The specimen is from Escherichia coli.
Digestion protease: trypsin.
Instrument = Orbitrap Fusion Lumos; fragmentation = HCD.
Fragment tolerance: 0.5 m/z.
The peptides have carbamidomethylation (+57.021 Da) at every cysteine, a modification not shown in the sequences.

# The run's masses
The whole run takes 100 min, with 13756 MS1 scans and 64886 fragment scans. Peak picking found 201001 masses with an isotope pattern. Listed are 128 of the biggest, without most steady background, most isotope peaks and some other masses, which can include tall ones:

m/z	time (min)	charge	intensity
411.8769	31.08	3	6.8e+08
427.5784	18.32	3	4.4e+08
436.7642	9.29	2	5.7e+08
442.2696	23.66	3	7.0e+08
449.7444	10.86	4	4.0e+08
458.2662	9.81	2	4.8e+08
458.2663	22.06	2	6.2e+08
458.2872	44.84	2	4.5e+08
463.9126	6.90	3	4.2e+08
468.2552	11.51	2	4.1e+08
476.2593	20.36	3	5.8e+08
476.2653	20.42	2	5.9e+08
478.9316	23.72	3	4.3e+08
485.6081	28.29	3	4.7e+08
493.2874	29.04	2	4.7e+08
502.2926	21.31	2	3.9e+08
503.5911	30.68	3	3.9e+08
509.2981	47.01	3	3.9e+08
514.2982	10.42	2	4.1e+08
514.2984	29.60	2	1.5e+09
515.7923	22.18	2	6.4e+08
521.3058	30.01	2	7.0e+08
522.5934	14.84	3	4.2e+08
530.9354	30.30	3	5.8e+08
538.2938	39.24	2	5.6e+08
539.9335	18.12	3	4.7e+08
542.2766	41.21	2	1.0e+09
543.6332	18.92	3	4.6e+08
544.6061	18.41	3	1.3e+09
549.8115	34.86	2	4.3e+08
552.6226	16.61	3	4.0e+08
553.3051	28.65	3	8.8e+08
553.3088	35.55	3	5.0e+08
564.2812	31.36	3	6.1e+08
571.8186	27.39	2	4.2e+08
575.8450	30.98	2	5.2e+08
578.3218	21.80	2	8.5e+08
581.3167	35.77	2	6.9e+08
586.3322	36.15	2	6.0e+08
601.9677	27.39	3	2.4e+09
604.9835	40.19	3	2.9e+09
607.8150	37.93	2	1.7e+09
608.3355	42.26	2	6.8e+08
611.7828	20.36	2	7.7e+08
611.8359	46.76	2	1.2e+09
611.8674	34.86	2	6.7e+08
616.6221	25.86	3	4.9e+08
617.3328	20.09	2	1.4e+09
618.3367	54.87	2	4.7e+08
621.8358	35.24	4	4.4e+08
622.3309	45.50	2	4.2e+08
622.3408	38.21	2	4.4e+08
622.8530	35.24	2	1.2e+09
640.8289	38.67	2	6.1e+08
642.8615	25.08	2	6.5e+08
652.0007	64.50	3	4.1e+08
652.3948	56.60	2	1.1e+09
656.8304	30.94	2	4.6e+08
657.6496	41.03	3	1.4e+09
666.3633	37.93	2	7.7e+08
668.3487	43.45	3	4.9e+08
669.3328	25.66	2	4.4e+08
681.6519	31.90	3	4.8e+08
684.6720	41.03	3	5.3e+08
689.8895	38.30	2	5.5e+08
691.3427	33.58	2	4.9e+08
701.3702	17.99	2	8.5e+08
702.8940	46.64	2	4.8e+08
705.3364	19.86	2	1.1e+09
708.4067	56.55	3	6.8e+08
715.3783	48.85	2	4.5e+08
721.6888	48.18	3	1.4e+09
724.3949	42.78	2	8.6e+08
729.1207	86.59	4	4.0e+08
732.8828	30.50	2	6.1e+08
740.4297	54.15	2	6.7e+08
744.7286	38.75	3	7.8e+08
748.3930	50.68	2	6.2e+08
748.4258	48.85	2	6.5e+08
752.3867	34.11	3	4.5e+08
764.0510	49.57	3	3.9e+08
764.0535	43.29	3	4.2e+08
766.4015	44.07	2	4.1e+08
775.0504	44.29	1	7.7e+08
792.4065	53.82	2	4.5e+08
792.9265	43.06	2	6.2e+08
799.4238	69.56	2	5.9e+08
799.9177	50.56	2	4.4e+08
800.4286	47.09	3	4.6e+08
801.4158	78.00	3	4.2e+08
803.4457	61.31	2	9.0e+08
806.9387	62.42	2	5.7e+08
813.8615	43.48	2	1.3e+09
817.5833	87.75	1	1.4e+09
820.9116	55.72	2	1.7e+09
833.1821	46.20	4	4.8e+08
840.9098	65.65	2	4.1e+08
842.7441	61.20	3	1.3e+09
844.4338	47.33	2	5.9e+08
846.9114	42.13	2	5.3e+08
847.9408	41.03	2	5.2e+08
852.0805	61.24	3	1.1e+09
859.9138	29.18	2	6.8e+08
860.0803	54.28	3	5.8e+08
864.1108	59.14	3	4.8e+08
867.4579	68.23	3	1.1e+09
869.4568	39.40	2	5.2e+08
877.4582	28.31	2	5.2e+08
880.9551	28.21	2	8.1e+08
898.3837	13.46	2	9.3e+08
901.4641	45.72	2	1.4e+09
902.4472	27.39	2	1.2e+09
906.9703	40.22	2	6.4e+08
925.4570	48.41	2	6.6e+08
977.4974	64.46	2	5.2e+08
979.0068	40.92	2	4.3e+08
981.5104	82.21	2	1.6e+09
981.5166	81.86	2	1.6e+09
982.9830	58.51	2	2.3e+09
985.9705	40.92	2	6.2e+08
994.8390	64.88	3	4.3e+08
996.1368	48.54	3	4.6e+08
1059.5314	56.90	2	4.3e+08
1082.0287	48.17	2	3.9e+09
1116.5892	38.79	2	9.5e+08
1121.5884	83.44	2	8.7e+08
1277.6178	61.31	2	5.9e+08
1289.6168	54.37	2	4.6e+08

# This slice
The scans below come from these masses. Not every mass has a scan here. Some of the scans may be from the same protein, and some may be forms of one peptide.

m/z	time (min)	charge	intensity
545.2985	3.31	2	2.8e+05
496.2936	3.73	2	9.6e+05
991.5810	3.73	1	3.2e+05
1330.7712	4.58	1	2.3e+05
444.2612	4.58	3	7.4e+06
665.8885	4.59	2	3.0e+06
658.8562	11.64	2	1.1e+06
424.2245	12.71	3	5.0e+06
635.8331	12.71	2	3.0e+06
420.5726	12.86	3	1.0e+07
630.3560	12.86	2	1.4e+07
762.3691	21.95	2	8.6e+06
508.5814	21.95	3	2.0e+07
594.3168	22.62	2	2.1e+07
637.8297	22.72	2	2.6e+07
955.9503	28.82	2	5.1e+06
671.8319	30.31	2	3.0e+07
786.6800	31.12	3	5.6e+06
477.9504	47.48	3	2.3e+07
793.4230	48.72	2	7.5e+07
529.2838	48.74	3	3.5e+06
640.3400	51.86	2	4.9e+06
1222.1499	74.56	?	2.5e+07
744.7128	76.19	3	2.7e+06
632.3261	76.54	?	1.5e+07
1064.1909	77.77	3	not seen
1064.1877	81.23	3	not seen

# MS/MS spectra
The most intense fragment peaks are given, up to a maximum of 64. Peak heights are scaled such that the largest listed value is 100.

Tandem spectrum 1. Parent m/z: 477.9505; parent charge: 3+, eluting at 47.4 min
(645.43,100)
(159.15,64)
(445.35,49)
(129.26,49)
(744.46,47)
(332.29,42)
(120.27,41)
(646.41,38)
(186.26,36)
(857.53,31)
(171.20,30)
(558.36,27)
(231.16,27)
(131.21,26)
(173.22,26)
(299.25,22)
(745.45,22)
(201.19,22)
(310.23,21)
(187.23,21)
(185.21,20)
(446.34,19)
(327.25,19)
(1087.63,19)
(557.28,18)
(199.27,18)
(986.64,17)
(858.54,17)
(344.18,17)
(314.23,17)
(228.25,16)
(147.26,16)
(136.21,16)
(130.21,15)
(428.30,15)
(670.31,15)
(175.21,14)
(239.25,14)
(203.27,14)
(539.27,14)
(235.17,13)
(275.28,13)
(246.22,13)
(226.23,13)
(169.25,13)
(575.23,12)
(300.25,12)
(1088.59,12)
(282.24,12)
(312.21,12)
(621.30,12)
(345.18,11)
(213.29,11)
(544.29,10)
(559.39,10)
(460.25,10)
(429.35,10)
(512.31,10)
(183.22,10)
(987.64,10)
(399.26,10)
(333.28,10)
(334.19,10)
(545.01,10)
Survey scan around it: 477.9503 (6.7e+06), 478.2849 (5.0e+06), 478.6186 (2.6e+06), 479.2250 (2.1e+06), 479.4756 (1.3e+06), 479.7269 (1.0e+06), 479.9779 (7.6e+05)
Peak annotations:
| m/z | ion |
|---|---|
| 147.26 | y1 +K |
| 275.28 | y2 +K |
| 332.29 | y3 +G |
| 445.35 | y4 +L |
| 558.36 | y5 +I |
| 645.43 | y6 +S |
| 744.46 | y7 +V |
| 857.53 | y8 +L |
| 986.64 | y9 +E |
| 1087.63 | y10 +T |
| 544.29 | y10^2 |
| 159.15 | b2 +TG |
| 246.22 | b3 +S |
| 575.23 | b6 +VTE |
| 314.23 | y3-18 |
| 557.28 | b6-18 |
| 670.31 | b7-18 |
| 428.30 | y4-17 or b5-18 |
| 446.34 | y4 M+1 |
| 559.39 | y5 M+1 |
| 646.41 | y6 M+1 |
| 745.45 | y7 M+1 |
| 858.54 | y8 M+1 |
| 1088.59 | y10 M+1 |
ID: TGSVTELVSILGKK, probability 99%

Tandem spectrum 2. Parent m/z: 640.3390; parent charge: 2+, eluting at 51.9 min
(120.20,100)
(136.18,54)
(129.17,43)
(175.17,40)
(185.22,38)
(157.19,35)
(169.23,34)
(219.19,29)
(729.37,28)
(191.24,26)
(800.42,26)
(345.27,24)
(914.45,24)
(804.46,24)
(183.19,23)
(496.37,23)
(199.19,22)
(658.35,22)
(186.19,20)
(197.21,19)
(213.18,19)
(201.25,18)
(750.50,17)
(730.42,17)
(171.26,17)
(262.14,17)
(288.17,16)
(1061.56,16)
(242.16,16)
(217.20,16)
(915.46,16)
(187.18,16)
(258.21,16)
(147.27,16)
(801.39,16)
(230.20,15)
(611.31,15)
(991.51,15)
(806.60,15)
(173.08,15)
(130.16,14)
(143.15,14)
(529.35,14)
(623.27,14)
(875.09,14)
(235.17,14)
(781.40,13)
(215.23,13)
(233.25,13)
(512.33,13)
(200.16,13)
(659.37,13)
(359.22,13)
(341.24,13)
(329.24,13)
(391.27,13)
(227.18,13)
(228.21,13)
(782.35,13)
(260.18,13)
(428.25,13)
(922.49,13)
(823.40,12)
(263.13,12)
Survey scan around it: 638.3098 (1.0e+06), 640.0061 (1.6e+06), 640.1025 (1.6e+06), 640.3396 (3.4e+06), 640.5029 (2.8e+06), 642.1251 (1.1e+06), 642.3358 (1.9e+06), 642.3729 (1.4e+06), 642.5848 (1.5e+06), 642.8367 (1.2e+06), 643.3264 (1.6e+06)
Peak annotations:
| m/z | ion |
|---|---|
| 175.17 | y1 +R |
| 288.17 | y2 +I |
| 529.35 | y4 +QL |
| 658.35 | y5 +E |
| 729.37 | y6 +A |
| 800.42 | y7 +A |
| 914.45 | y8 +N |
| 1061.56 | y9 +F |
| 219.19 | b2 +FA |
| 157.19 | y1-18 |
| 512.33 | y4-17 |
| 730.42 | y6 M+1 |
| 801.39 | y7 M+1 |
| 915.46 | y8 M+1 |
ID: FAFNAAEQLIR, probability 90%

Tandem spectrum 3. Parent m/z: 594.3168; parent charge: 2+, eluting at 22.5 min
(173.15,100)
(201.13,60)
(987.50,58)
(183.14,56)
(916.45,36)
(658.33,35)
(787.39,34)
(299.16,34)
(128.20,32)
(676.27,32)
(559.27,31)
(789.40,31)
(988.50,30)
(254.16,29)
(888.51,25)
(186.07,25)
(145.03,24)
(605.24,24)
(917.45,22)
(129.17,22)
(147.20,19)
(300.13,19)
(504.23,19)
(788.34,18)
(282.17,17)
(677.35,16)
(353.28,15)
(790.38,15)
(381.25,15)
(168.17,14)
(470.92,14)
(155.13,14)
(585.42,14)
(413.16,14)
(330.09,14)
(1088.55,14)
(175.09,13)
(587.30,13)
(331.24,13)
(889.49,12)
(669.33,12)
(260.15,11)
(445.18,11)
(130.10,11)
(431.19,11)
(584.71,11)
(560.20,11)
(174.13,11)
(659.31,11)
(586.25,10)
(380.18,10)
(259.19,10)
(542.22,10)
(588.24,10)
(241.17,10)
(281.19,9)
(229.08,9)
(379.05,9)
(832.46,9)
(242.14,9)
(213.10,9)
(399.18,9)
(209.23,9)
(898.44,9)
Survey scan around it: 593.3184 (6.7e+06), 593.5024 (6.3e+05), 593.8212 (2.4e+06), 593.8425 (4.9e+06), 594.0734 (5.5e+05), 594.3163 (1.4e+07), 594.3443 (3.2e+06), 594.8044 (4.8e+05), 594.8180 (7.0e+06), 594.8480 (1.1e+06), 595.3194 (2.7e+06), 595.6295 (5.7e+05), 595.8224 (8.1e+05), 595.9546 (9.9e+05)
Peak annotations:
| m/z | ion |
|---|---|
| 147.20 | y1 +K |
| 260.15 | y2 +L |
| 331.24 | y3 +A |
| 445.18 | y4 +N |
| 559.27 | y5 +N |
| 658.33 | y6 +V |
| 787.39 | y7 +E |
| 916.45 | y8 +E |
| 987.50 | y9 +A |
| 1088.55 | y10 +T |
| 201.13 | b2 +VT |
| 542.22 | y5-17 |
| 898.44 | y8-18 |
| 183.14 | b2-18 |
| 254.16 | b3-18 |
| 173.15 | a2 |
| 585.42 | precursor-18^2 |
| 560.20 | y5 M+1 |
| 659.31 | y6 M+1 |
| 788.34 | y7 M+1 |
| 917.45 | y8 M+1 |
| 988.50 | y9 M+1 |
ID: VTAEEVNNALK, probability 99%

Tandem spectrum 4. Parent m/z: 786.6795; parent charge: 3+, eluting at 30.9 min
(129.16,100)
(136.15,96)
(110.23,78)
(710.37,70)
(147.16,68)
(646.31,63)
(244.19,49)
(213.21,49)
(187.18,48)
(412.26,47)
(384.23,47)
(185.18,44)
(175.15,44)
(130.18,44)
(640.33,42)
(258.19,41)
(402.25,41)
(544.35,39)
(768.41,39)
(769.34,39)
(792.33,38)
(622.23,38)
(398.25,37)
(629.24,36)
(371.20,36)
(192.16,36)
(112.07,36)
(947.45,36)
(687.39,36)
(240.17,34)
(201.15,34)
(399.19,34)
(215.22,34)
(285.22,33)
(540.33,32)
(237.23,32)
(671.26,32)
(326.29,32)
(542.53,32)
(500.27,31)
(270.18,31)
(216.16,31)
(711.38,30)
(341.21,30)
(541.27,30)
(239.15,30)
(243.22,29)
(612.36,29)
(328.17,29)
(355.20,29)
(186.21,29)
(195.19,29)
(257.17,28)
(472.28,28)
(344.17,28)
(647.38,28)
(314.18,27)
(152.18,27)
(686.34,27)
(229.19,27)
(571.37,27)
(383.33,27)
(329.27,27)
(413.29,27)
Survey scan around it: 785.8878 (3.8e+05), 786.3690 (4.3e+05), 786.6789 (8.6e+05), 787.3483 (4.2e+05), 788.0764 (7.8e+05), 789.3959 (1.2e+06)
Peak annotations:
| m/z | ion |
|---|---|
| 147.16 | y1 +K |
| 244.19 | y2 +P |
| 229.19 | y4^2 +NV |
| 571.37 | y5 +N |
| 792.33 | b6 |
| 129.16 | y1-18 |
ID: WSCRMAICGSCGMMVNNVPK, probability 40%; or YTHFDAGTHGFNAQTPM(ox)W(kyn)EK, probability 15%

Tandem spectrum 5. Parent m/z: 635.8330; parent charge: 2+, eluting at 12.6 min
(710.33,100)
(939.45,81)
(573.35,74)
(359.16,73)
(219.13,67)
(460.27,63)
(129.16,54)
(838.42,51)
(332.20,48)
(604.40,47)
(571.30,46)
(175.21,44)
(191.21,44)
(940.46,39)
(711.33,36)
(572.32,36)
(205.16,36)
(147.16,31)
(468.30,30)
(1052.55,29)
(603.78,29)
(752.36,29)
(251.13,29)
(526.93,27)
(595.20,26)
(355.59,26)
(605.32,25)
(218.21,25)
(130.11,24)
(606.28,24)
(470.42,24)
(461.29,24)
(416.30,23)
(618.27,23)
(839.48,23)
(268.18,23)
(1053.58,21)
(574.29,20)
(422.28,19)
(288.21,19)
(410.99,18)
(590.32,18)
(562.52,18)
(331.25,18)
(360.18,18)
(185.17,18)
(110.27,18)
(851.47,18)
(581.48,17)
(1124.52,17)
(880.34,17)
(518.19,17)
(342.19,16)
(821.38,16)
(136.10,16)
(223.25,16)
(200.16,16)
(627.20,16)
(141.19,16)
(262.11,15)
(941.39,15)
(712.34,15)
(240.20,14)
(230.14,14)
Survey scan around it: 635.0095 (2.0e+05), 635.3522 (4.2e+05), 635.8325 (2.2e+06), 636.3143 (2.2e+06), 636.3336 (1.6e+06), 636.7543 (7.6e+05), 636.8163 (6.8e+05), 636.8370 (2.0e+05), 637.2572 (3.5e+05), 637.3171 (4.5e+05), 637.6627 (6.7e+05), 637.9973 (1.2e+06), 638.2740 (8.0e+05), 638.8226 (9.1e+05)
Peak annotations:
| m/z | ion |
|---|---|
| 175.21 | y1 +R |
| 262.11 | y2 +S |
| 359.16 | y3 +P |
| 460.27 | y4 +T |
| 573.35 | y5 +L |
| 710.33 | y6 +H |
| 355.59 | y6^2 |
| 838.42 | y7 +Q |
| 939.45 | y8 +T |
| 470.42 | y8^2 |
| 1052.55 | y9 +L |
| 526.93 | y9^2 |
| 562.52 | y10^2 +A |
| 219.13 | b2 +M(ox)A |
| 332.20 | b3 +L |
| 342.19 | y3-17 |
| 821.38 | y7-17 |
| 191.21 | a2 |
| 360.18 | y3 M+1 |
| 461.29 | y4 M+1 |
| 574.29 | y5 M+1 |
| 711.33 | y6 M+1 |
| 839.48 | y7 M+1 |
| 940.46 | y8 M+1 |
| 1053.58 | y9 M+1 |
ID: M(ox)ALTQHLTPSR, probability 99%

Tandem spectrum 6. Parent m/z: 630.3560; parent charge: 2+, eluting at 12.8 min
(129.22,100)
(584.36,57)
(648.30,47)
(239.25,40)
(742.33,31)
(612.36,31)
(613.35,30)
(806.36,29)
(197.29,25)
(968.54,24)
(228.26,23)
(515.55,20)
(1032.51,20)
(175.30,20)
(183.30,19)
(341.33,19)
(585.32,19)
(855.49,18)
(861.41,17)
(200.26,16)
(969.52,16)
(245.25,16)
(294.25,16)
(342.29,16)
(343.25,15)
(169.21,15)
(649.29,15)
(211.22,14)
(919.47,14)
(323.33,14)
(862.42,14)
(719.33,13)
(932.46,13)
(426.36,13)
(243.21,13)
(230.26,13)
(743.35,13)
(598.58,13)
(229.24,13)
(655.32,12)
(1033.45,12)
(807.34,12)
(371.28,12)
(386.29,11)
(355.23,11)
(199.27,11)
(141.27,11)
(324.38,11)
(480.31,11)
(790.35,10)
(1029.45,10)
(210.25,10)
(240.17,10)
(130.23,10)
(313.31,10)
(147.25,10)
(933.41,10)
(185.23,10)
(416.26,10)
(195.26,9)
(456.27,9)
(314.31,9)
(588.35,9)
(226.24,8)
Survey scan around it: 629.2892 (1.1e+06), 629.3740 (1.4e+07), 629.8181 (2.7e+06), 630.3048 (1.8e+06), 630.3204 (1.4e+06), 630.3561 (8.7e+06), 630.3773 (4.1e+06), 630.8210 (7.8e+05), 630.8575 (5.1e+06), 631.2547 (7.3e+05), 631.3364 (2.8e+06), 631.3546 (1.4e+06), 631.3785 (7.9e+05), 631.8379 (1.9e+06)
Peak annotations:
| m/z | ion |
|---|---|
| 147.25 | y1 +K |
| 294.25 | y2 +M(ox) |
| 480.31 | y4 +GE |
| 648.30 | y6 +PA |
| 719.33 | y7 +A |
| 806.36 | y8 +S |
| 919.47 | y9 +I |
| 1032.51 | y10 +L |
| 228.26 | b2 +KV |
| 341.33 | b3 +L |
| 612.36 | b6 +ISA |
| 129.22 | y1-18 |
| 210.25 | b2-18 |
| 211.22 | b2-17 |
| 323.33 | b3-18 |
| 200.26 | a2 |
| 313.31 | a3 |
| 426.36 | a4 |
| 649.29 | y6 M+1 |
| 807.34 | y8 M+1 |
| 1033.45 | y10 M+1 |
ID: KVLISAPAGEM(ox)K, probability 99%

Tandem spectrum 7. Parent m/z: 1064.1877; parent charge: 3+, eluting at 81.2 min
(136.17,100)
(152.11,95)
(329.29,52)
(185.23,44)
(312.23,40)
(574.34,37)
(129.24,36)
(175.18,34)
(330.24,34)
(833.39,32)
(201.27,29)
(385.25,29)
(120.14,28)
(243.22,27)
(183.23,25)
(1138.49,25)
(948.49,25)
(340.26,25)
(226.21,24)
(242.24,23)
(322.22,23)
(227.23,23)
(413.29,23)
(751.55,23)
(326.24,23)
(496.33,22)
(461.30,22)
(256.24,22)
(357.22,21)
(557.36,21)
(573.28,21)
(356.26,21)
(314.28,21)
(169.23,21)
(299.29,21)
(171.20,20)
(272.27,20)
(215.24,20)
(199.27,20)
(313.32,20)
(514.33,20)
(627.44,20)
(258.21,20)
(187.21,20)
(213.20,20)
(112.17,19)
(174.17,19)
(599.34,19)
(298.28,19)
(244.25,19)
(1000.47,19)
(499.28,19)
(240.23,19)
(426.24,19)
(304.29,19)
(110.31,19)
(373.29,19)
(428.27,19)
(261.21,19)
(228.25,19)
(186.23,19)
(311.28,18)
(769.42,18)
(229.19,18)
Peak annotations:
| m/z | ion |
|---|---|
| 175.18 | y1 +R |
| 272.27 | y2 +P |
| 329.29 | y3 +G |
| 751.55 | y14^2 |
| 185.23 | b2 +AL |
| 322.22 | b3 +H |
| 311.28 | y3-18 |
| 312.23 | y3-17 |
| 426.24 | y4-18 |
| 304.29 | b3-18 |
| 496.33 | a5 |
| 110.31 | Imm-H |
| 120.14 | Imm-F |
| 136.17 | Imm-Y |
ID: ALHDSFGIEVGTM(ox)TTIHAYTGTQSLVDGPR, probability 45%; or QMINSEQRLSEQFENLANRIFEHSNR, probability 20%

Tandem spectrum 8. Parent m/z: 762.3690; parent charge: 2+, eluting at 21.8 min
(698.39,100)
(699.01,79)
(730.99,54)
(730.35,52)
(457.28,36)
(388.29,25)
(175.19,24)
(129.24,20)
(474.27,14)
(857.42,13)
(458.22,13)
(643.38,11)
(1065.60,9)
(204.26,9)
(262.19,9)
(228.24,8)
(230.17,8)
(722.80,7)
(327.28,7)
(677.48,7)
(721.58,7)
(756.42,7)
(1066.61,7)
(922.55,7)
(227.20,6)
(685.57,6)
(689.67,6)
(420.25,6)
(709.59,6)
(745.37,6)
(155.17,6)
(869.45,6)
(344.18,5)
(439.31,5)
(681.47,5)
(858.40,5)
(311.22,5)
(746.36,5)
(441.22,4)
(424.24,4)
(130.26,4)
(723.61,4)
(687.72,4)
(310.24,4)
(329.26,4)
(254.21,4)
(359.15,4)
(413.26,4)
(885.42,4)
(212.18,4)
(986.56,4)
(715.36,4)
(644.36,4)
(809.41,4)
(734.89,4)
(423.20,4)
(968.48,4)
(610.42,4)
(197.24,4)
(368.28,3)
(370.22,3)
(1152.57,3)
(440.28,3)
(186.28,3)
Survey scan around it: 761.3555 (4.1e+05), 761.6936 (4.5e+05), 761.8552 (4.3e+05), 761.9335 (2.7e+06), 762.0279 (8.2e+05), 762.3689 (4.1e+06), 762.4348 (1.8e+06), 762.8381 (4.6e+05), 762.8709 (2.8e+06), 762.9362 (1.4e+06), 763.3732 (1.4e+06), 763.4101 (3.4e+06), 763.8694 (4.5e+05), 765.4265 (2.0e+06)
Peak annotations:
| m/z | ion |
|---|---|
| 175.19 | y1 +R |
| 809.41 | y7 |
| 359.15 | b3 +SRD |
| 474.27 | b4 +D |
| 715.36 | b6 +LQ |
| 885.42 | b8 +AV |
| 227.20 | b2-17 |
| 457.28 | b4-17 |
| 698.39 | b6-17 |
| 857.42 | a8 |
| 458.22 | b4-17 M+1 |
ID: SRDDLQAVM(ox)AM(ox)VR, probability 90%

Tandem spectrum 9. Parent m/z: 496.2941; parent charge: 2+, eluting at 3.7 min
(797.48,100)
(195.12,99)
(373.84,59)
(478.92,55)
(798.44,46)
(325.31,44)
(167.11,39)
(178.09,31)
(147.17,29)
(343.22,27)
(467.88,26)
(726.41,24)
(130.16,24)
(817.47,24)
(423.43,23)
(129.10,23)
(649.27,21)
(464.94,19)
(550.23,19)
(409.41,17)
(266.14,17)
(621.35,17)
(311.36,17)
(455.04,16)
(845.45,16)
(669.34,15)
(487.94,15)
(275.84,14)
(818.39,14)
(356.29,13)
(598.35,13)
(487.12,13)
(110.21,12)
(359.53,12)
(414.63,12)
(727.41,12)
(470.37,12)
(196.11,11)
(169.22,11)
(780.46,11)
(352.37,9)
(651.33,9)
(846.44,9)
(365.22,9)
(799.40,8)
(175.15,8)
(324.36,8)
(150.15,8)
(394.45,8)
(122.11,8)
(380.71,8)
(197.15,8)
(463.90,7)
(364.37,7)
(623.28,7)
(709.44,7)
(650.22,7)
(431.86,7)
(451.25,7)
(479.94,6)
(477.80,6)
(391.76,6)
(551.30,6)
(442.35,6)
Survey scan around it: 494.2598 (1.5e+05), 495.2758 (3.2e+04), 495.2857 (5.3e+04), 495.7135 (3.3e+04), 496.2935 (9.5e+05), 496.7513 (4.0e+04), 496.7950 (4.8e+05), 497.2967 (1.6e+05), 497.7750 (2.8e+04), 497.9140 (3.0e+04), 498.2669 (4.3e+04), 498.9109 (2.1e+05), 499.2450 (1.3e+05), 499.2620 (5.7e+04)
Peak annotations:
| m/z | ion |
|---|---|
| 147.17 | y1 +K |
| 343.22 | y3 +PV |
| 442.35 | y4 +V |
| 598.35 | y5 +R |
| 726.41 | y6 +Q |
| 797.48 | y7 +A |
| 467.88 | y8^2 +H |
| 195.12 | b2 +GH |
| 266.14 | b3 +A |
| 550.23 | b5 +QR |
| 649.27 | b6 +V |
| 373.84 | b7^2 +P |
| 845.45 | b8 +V |
| 129.10 | y1-18 |
| 709.44 | y6-17 |
| 780.46 | y7-17 |
| 167.11 | a2 |
| 621.35 | a6 |
| 817.47 | a8 |
| 325.31 | b6^2 or y3-18 |
| 487.12 | precursor-18^2 |
| 551.30 | b5 M+1 |
| 650.22 | b6 M+1 |
| 727.41 | y6 M+1 |
| 798.44 | y7 M+1 |
| 846.44 | b8 M+1 |
ID: GHAQRVPVK, probability 99%

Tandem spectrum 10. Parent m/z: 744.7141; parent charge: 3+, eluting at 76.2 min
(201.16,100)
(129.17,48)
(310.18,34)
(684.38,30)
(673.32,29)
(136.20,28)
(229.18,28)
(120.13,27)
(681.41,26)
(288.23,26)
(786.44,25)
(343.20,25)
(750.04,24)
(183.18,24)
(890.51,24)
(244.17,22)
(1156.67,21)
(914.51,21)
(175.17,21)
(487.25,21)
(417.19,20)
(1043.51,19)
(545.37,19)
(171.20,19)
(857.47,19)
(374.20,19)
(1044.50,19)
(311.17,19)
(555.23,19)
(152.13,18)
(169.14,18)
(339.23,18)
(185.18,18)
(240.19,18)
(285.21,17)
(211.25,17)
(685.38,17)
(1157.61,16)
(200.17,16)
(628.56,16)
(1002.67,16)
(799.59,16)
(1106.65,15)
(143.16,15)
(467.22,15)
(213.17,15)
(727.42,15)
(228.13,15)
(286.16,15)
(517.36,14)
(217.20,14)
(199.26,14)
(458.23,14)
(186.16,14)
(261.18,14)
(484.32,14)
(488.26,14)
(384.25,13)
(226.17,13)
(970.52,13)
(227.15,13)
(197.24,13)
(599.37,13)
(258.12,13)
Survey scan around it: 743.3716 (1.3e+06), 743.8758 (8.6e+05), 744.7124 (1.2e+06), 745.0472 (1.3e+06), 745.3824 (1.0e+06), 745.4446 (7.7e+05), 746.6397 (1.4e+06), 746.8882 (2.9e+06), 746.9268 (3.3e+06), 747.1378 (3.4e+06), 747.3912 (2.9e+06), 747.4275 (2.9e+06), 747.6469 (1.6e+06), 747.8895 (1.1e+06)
Peak annotations:
| m/z | ion |
|---|---|
| 175.17 | y1 +R |
| 288.23 | y2 +I |
| 417.19 | y3 +E |
| 545.37 | y4 +Q |
| 673.32 | y5 +Q |
| 786.44 | y6 +L |
| 914.51 | y7 +K |
| 1043.51 | y8 +E |
| 1156.67 | y9 +I |
| 628.56 | y10^2 +V |
| 750.04 | y12^2 +NE |
| 799.59 | y13^2 +V |
| 1002.67 | y17^2 |
| 229.18 | b2 +DL |
| 201.16 | a2 |
| 258.12 | a3 |
| 1157.61 | y9 M+1 |
ID: DLGSM(ox)DVNEVIEKLQQEIR, probability 99%

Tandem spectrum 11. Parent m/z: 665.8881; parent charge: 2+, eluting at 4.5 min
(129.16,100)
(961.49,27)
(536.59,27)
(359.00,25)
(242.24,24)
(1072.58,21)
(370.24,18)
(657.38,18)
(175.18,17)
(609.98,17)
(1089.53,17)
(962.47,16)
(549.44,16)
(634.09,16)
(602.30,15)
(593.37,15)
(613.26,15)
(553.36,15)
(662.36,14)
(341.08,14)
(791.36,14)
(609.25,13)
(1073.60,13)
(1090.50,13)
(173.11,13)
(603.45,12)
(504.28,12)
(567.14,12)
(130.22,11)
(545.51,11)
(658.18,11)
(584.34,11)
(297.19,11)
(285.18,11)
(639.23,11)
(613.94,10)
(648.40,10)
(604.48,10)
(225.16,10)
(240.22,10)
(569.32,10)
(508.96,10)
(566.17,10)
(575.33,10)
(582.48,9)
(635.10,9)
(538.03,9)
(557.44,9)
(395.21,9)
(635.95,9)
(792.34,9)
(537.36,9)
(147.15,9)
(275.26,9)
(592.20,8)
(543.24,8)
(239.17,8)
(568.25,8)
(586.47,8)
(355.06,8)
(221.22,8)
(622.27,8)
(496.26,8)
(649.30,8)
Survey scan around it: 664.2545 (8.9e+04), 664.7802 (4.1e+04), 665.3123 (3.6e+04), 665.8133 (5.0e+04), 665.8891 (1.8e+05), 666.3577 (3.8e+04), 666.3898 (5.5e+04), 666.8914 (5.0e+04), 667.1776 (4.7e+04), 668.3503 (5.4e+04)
Peak annotations:
| m/z | ion |
|---|---|
| 147.15 | y1 +K |
| 275.26 | y2 +K |
| 504.28 | y4 +TQ |
| 575.33 | y5 +A |
| 662.36 | y6 +S |
| 791.36 | y7 +E |
| 961.49 | y9 +GI |
| 1089.53 | y10 +Q |
| 545.51 | y10^2 |
| 242.24 | b2 +LK |
| 370.24 | b3 +Q |
| 129.16 | y1-18 |
| 1072.58 | y10-17 |
| 225.16 | b2-17 |
| 792.34 | y7 M+1 |
| 962.47 | y9 M+1 |
| 1073.60 | y10-17 M+1 |
| 1090.50 | y10 M+1 |
ID: LKQGIESATQKK, probability 99%

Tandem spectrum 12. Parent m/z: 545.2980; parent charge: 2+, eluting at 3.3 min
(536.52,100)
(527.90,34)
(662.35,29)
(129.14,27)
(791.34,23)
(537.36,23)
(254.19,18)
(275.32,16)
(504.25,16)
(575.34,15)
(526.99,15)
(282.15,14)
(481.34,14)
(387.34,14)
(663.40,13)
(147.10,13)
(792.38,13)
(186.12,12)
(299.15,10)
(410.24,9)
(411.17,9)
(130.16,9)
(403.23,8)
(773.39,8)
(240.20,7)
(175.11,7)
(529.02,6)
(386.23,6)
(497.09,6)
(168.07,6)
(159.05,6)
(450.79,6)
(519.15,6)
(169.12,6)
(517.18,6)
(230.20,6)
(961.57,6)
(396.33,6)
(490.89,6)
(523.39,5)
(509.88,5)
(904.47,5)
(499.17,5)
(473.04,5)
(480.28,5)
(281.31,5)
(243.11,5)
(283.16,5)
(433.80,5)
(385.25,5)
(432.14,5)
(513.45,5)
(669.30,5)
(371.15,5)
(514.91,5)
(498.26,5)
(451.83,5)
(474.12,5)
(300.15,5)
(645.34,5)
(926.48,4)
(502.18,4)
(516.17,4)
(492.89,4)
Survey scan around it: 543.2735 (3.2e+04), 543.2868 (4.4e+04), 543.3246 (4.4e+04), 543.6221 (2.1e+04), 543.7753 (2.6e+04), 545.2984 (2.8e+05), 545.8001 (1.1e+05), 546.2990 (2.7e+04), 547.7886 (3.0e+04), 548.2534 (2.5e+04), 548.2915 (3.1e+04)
Relative to scan 11, the neutral mass is about 241.18 Da lighter. Recurring here: scan 11's y1, y2, y4, y5, y6, y7 and y9.
Peak annotations:
| m/z | ion |
|---|---|
| 147.10 | y1 +K |
| 275.32 | y2 +K |
| 403.23 | y3 +Q |
| 504.25 | y4 +T |
| 575.34 | y5 +A |
| 662.35 | y6 +S |
| 791.34 | y7 +E |
| 396.33 | y7^2 |
| 904.47 | y8 +I |
| 961.57 | y9 +G |
| 481.34 | y9^2 |
| 186.12 | b2 +QG |
| 299.15 | b3 +I |
| 129.14 | y1-18 |
| 385.25 | y3-18 |
| 386.23 | y3-17 |
| 645.34 | y6-17 |
| 773.39 | y7-18 |
| 387.34 | y7-18^2 |
| 168.07 | b2-18 |
| 282.15 | b3-17 |
| 410.24 | b4-18 |
| 669.30 | b7-18 |
| 926.48 | b9-17 |
| 536.52 | precursor-18^2 |
| 663.40 | y6 M+1 |
| 792.38 | y7 M+1 |
ID: QGIESATQKK, probability 99%

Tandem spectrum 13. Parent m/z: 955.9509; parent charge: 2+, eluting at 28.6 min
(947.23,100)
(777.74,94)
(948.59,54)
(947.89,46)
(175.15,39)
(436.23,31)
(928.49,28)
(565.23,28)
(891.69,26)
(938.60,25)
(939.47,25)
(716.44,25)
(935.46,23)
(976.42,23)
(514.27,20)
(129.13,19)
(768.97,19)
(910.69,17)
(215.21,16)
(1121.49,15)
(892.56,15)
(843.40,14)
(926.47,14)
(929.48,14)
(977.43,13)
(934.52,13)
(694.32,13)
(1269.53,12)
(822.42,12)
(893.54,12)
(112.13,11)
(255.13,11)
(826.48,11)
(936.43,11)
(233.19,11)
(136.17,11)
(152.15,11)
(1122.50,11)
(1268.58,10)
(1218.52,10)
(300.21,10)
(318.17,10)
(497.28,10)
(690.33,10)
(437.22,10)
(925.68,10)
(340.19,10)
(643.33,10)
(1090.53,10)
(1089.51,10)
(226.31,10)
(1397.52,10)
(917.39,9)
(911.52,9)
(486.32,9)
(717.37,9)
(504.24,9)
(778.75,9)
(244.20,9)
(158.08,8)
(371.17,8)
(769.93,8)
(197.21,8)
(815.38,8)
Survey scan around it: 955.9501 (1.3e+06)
Peak annotations:
| m/z | ion |
|---|---|
| 175.15 | y1 +R |
| 436.23 | y3 +TC |
| 565.23 | y4 +E |
| 694.32 | y5 +E |
| 822.42 | y6 +K |
| 935.46 | y7 +L |
| 1121.49 | y9 +GE |
| 1268.58 | y10 +F |
| 1397.52 | y11 +E |
| 777.74 | y12^2 +R |
| 891.69 | y14^2 +LD |
| 514.27 | b4 |
| 643.33 | b5 +E |
| 976.42 | b8 +FGE |
| 1089.51 | b9 +L |
| 158.08 | y1-17 |
| 318.17 | y2-17 |
| 340.19 | b3-18 |
| 497.28 | b4-17 |
| 215.21 | a2 |
| 486.32 | a4 |
| 947.23 | precursor-18^2 |
| 947.89 | precursor-17^2 |
| 437.22 | y3 M+1 |
| 936.43 | y7 M+1 |
| 977.43 | b8 M+1 |
| 1122.50 | y9 M+1 |
ID: ELDREFGELKEETCR, probability 99%

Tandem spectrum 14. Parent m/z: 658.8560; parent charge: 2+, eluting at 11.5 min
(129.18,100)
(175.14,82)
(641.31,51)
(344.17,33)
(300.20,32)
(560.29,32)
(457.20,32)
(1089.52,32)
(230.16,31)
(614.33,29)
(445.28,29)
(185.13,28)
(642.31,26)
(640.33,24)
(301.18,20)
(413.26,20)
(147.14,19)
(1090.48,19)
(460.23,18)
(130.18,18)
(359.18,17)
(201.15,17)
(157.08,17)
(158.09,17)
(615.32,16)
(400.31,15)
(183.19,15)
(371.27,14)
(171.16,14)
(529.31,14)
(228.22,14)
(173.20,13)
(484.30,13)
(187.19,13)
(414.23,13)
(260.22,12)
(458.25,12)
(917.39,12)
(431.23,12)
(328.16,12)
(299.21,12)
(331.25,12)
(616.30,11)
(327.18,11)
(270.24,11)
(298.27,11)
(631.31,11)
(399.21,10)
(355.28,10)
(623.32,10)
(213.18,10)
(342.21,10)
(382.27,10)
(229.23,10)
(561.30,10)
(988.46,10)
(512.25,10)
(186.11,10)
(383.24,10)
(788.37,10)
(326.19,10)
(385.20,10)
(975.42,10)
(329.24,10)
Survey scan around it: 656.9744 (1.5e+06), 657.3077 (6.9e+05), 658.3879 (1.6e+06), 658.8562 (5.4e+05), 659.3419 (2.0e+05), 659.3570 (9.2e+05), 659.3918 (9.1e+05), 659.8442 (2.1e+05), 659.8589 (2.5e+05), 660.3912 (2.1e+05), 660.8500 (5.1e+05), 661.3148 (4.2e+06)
Against scan 3, this peptide measures about 129.08 Da heavier. Recurring here: scan 3's y1, y2, y3 and y4.
Peak annotations:
| m/z | ion |
|---|---|
| 147.14 | y1 +K |
| 260.22 | y2 +L |
| 331.25 | y3 +A |
| 445.28 | y4 +N |
| 560.29 | y5 +N(deam) |
| 788.37 | y7 +EV |
| 917.39 | y8 +E |
| 988.46 | y9 +A |
| 1089.52 | y10 +T |
| 228.22 | b2 +KV |
| 400.31 | b4 +TA |
| 529.31 | b5 +E |
| 129.18 | y1-18 |
| 382.27 | b4-18 |
| 512.25 | b5-17 |
| 640.33 | b6-18 |
| 561.30 | y5 M+1 |
| 1090.48 | y10 M+1 |
ID: KVTAEEVN(deam)NALK, probability 85%; or KVTAEEVNN(deam)ALK, probability 15%

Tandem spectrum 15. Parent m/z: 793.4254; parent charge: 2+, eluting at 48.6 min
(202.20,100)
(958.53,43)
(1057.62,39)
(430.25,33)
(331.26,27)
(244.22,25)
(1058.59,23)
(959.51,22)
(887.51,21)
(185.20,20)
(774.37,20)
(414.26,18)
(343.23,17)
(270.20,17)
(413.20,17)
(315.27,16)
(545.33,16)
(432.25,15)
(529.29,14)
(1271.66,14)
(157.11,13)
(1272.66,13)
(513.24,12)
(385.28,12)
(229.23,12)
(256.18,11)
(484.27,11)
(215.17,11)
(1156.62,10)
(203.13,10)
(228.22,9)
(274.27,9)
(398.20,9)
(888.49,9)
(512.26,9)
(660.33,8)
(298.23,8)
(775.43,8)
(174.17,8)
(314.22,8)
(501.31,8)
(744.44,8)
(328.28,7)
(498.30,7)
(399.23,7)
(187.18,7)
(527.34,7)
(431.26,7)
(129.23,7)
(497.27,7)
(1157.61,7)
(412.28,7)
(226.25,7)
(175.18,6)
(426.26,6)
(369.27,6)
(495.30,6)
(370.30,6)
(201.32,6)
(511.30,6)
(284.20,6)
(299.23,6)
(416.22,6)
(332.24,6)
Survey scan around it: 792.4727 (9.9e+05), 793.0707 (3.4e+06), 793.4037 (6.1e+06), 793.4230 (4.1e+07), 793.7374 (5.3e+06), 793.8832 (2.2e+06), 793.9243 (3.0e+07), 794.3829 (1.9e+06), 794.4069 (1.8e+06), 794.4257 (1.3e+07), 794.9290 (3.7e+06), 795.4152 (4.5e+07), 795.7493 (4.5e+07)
Peak annotations:
| m/z | ion |
|---|---|
| 244.22 | y2 +PK |
| 331.26 | y3 +S |
| 432.25 | y4 +T |
| 545.33 | y5 +L |
| 660.33 | y6 +D |
| 774.37 | y7 +N |
| 887.51 | y8 +I |
| 958.53 | y9 +A |
| 1057.62 | y10 +V |
| 1156.62 | y11 +V |
| 1271.66 | y12 +D |
| 202.20 | b2 +SN |
| 315.27 | b3 +I |
| 430.25 | b4 +D |
| 529.29 | b5 +V |
| 129.23 | y1-18 |
| 226.25 | y2-18 |
| 314.22 | y3-17 |
| 414.26 | y4-18 |
| 527.34 | y5-18 |
| 185.20 | b2-17 |
| 298.23 | b3-17 |
| 412.28 | b4-18 |
| 413.20 | b4-17 |
| 511.30 | b5-18 |
| 512.26 | b5-17 |
| 174.17 | a2 |
| 501.31 | a5 |
| 431.26 | b4 M+1 |
| 775.43 | y7 M+1 |
| 888.49 | y8 M+1 |
| 959.51 | y9 M+1 |
| 1058.59 | y10 M+1 |
| 1157.61 | y11 M+1 |
| 1272.66 | y12 M+1 |
ID: SNIDVVAINDLTSPK, probability 99%

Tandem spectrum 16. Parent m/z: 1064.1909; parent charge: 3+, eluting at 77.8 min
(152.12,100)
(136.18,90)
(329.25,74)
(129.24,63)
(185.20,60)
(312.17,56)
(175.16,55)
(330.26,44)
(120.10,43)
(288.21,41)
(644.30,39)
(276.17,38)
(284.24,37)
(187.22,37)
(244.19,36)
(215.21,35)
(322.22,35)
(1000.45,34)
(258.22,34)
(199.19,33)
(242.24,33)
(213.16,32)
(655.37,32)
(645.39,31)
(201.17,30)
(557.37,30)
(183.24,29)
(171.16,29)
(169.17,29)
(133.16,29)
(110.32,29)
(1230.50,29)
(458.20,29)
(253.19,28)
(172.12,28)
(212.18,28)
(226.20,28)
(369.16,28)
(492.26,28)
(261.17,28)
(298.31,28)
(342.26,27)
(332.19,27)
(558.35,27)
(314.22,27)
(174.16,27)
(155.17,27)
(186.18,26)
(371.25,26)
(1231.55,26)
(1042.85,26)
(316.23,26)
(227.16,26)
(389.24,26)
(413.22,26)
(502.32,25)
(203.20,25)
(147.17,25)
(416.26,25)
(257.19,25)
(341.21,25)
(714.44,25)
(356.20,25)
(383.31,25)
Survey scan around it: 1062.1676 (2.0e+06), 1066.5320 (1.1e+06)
Peak annotations:
| m/z | ion |
|---|---|
| 175.16 | y1 +R |
| 329.25 | y3 +GP |
| 655.37 | y18^3 |
| 185.20 | b2 +AL |
| 322.22 | b3 +H |
| 110.32 | Imm-H |
| 120.10 | Imm-F |
| 136.18 | Imm-Y |
ID: ALHDSFGIEVGTM(ox)TTIHAYTGTQSLVDGPR, probability 45%; or AVMRQNSHMAFPFSVQEVIQMGRHPHR, probability 20%

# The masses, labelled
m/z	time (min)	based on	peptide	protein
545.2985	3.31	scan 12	QGIESATQKK	yajQ
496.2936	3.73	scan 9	GHAQRVPVK	gapC
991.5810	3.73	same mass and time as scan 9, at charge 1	GHAQRVPVK	gapC
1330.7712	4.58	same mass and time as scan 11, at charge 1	LKQGIESATQKK	yajQ
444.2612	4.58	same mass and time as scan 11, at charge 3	LKQGIESATQKK	yajQ
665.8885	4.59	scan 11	LKQGIESATQKK	yajQ
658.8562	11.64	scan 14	KVTAEEVN(deam)NALK (site uncertain)	gapC
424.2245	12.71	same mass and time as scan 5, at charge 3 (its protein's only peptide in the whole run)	M(ox)ALTQHLTPSR	sufE (rests on one peptide)
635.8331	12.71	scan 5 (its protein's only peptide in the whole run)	M(ox)ALTQHLTPSR	sufE (rests on one peptide)
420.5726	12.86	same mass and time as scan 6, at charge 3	KVLISAPAGEM(ox)K	gapC
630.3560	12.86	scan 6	KVLISAPAGEM(ox)K	gapC
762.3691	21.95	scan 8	SRDDLQAVM(ox)AM(ox)VR	yajQ
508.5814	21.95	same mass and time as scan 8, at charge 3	SRDDLQAVM(ox)AM(ox)VR	yajQ
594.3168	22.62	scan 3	VTAEEVNNALK	gapC
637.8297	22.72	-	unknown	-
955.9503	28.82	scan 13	ELDREFGELKEETCR	yfbU
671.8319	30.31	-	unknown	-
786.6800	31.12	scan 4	WSCRMAICGSCGMMVNNVPK (only a guess)	-
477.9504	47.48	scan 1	TGSVTELVSILGKK	gapC
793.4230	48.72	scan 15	SNIDVVAINDLTSPK	gapC
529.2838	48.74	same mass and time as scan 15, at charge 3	SNIDVVAINDLTSPK	gapC
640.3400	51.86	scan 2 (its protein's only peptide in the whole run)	FAFNAAEQLIR	alkB (rests on one peptide)
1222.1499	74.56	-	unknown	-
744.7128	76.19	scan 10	DLGSM(ox)DVNEVIEKLQQEIR	thrS
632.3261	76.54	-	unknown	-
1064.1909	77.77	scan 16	ALHDSFGIEVGTM(ox)TTIHAYTGTQSLVDGPR (only a guess)	gapC, if the peptide is right
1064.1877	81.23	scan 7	ALHDSFGIEVGTM(ox)TTIHAYTGTQSLVDGPR (only a guess)	gapC, if the peptide is right

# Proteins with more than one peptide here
- Scans 1, 3, 6, 9, 14 and 15: 6 peptides of Glyceraldehyde-3-phosphate dehydrogenase C (gapC, P58072). These scans cover residues 25-39, 116-127 and 228-261 of its 333 residues. Scans 7 and 16 may belong here too.
- Scans 8, 11 and 12: 3 peptides of Nucleotide-binding protein YajQ (yajQ, P0A8E9). These scans cover residues 98-109 and 136-148 of its 163 residues.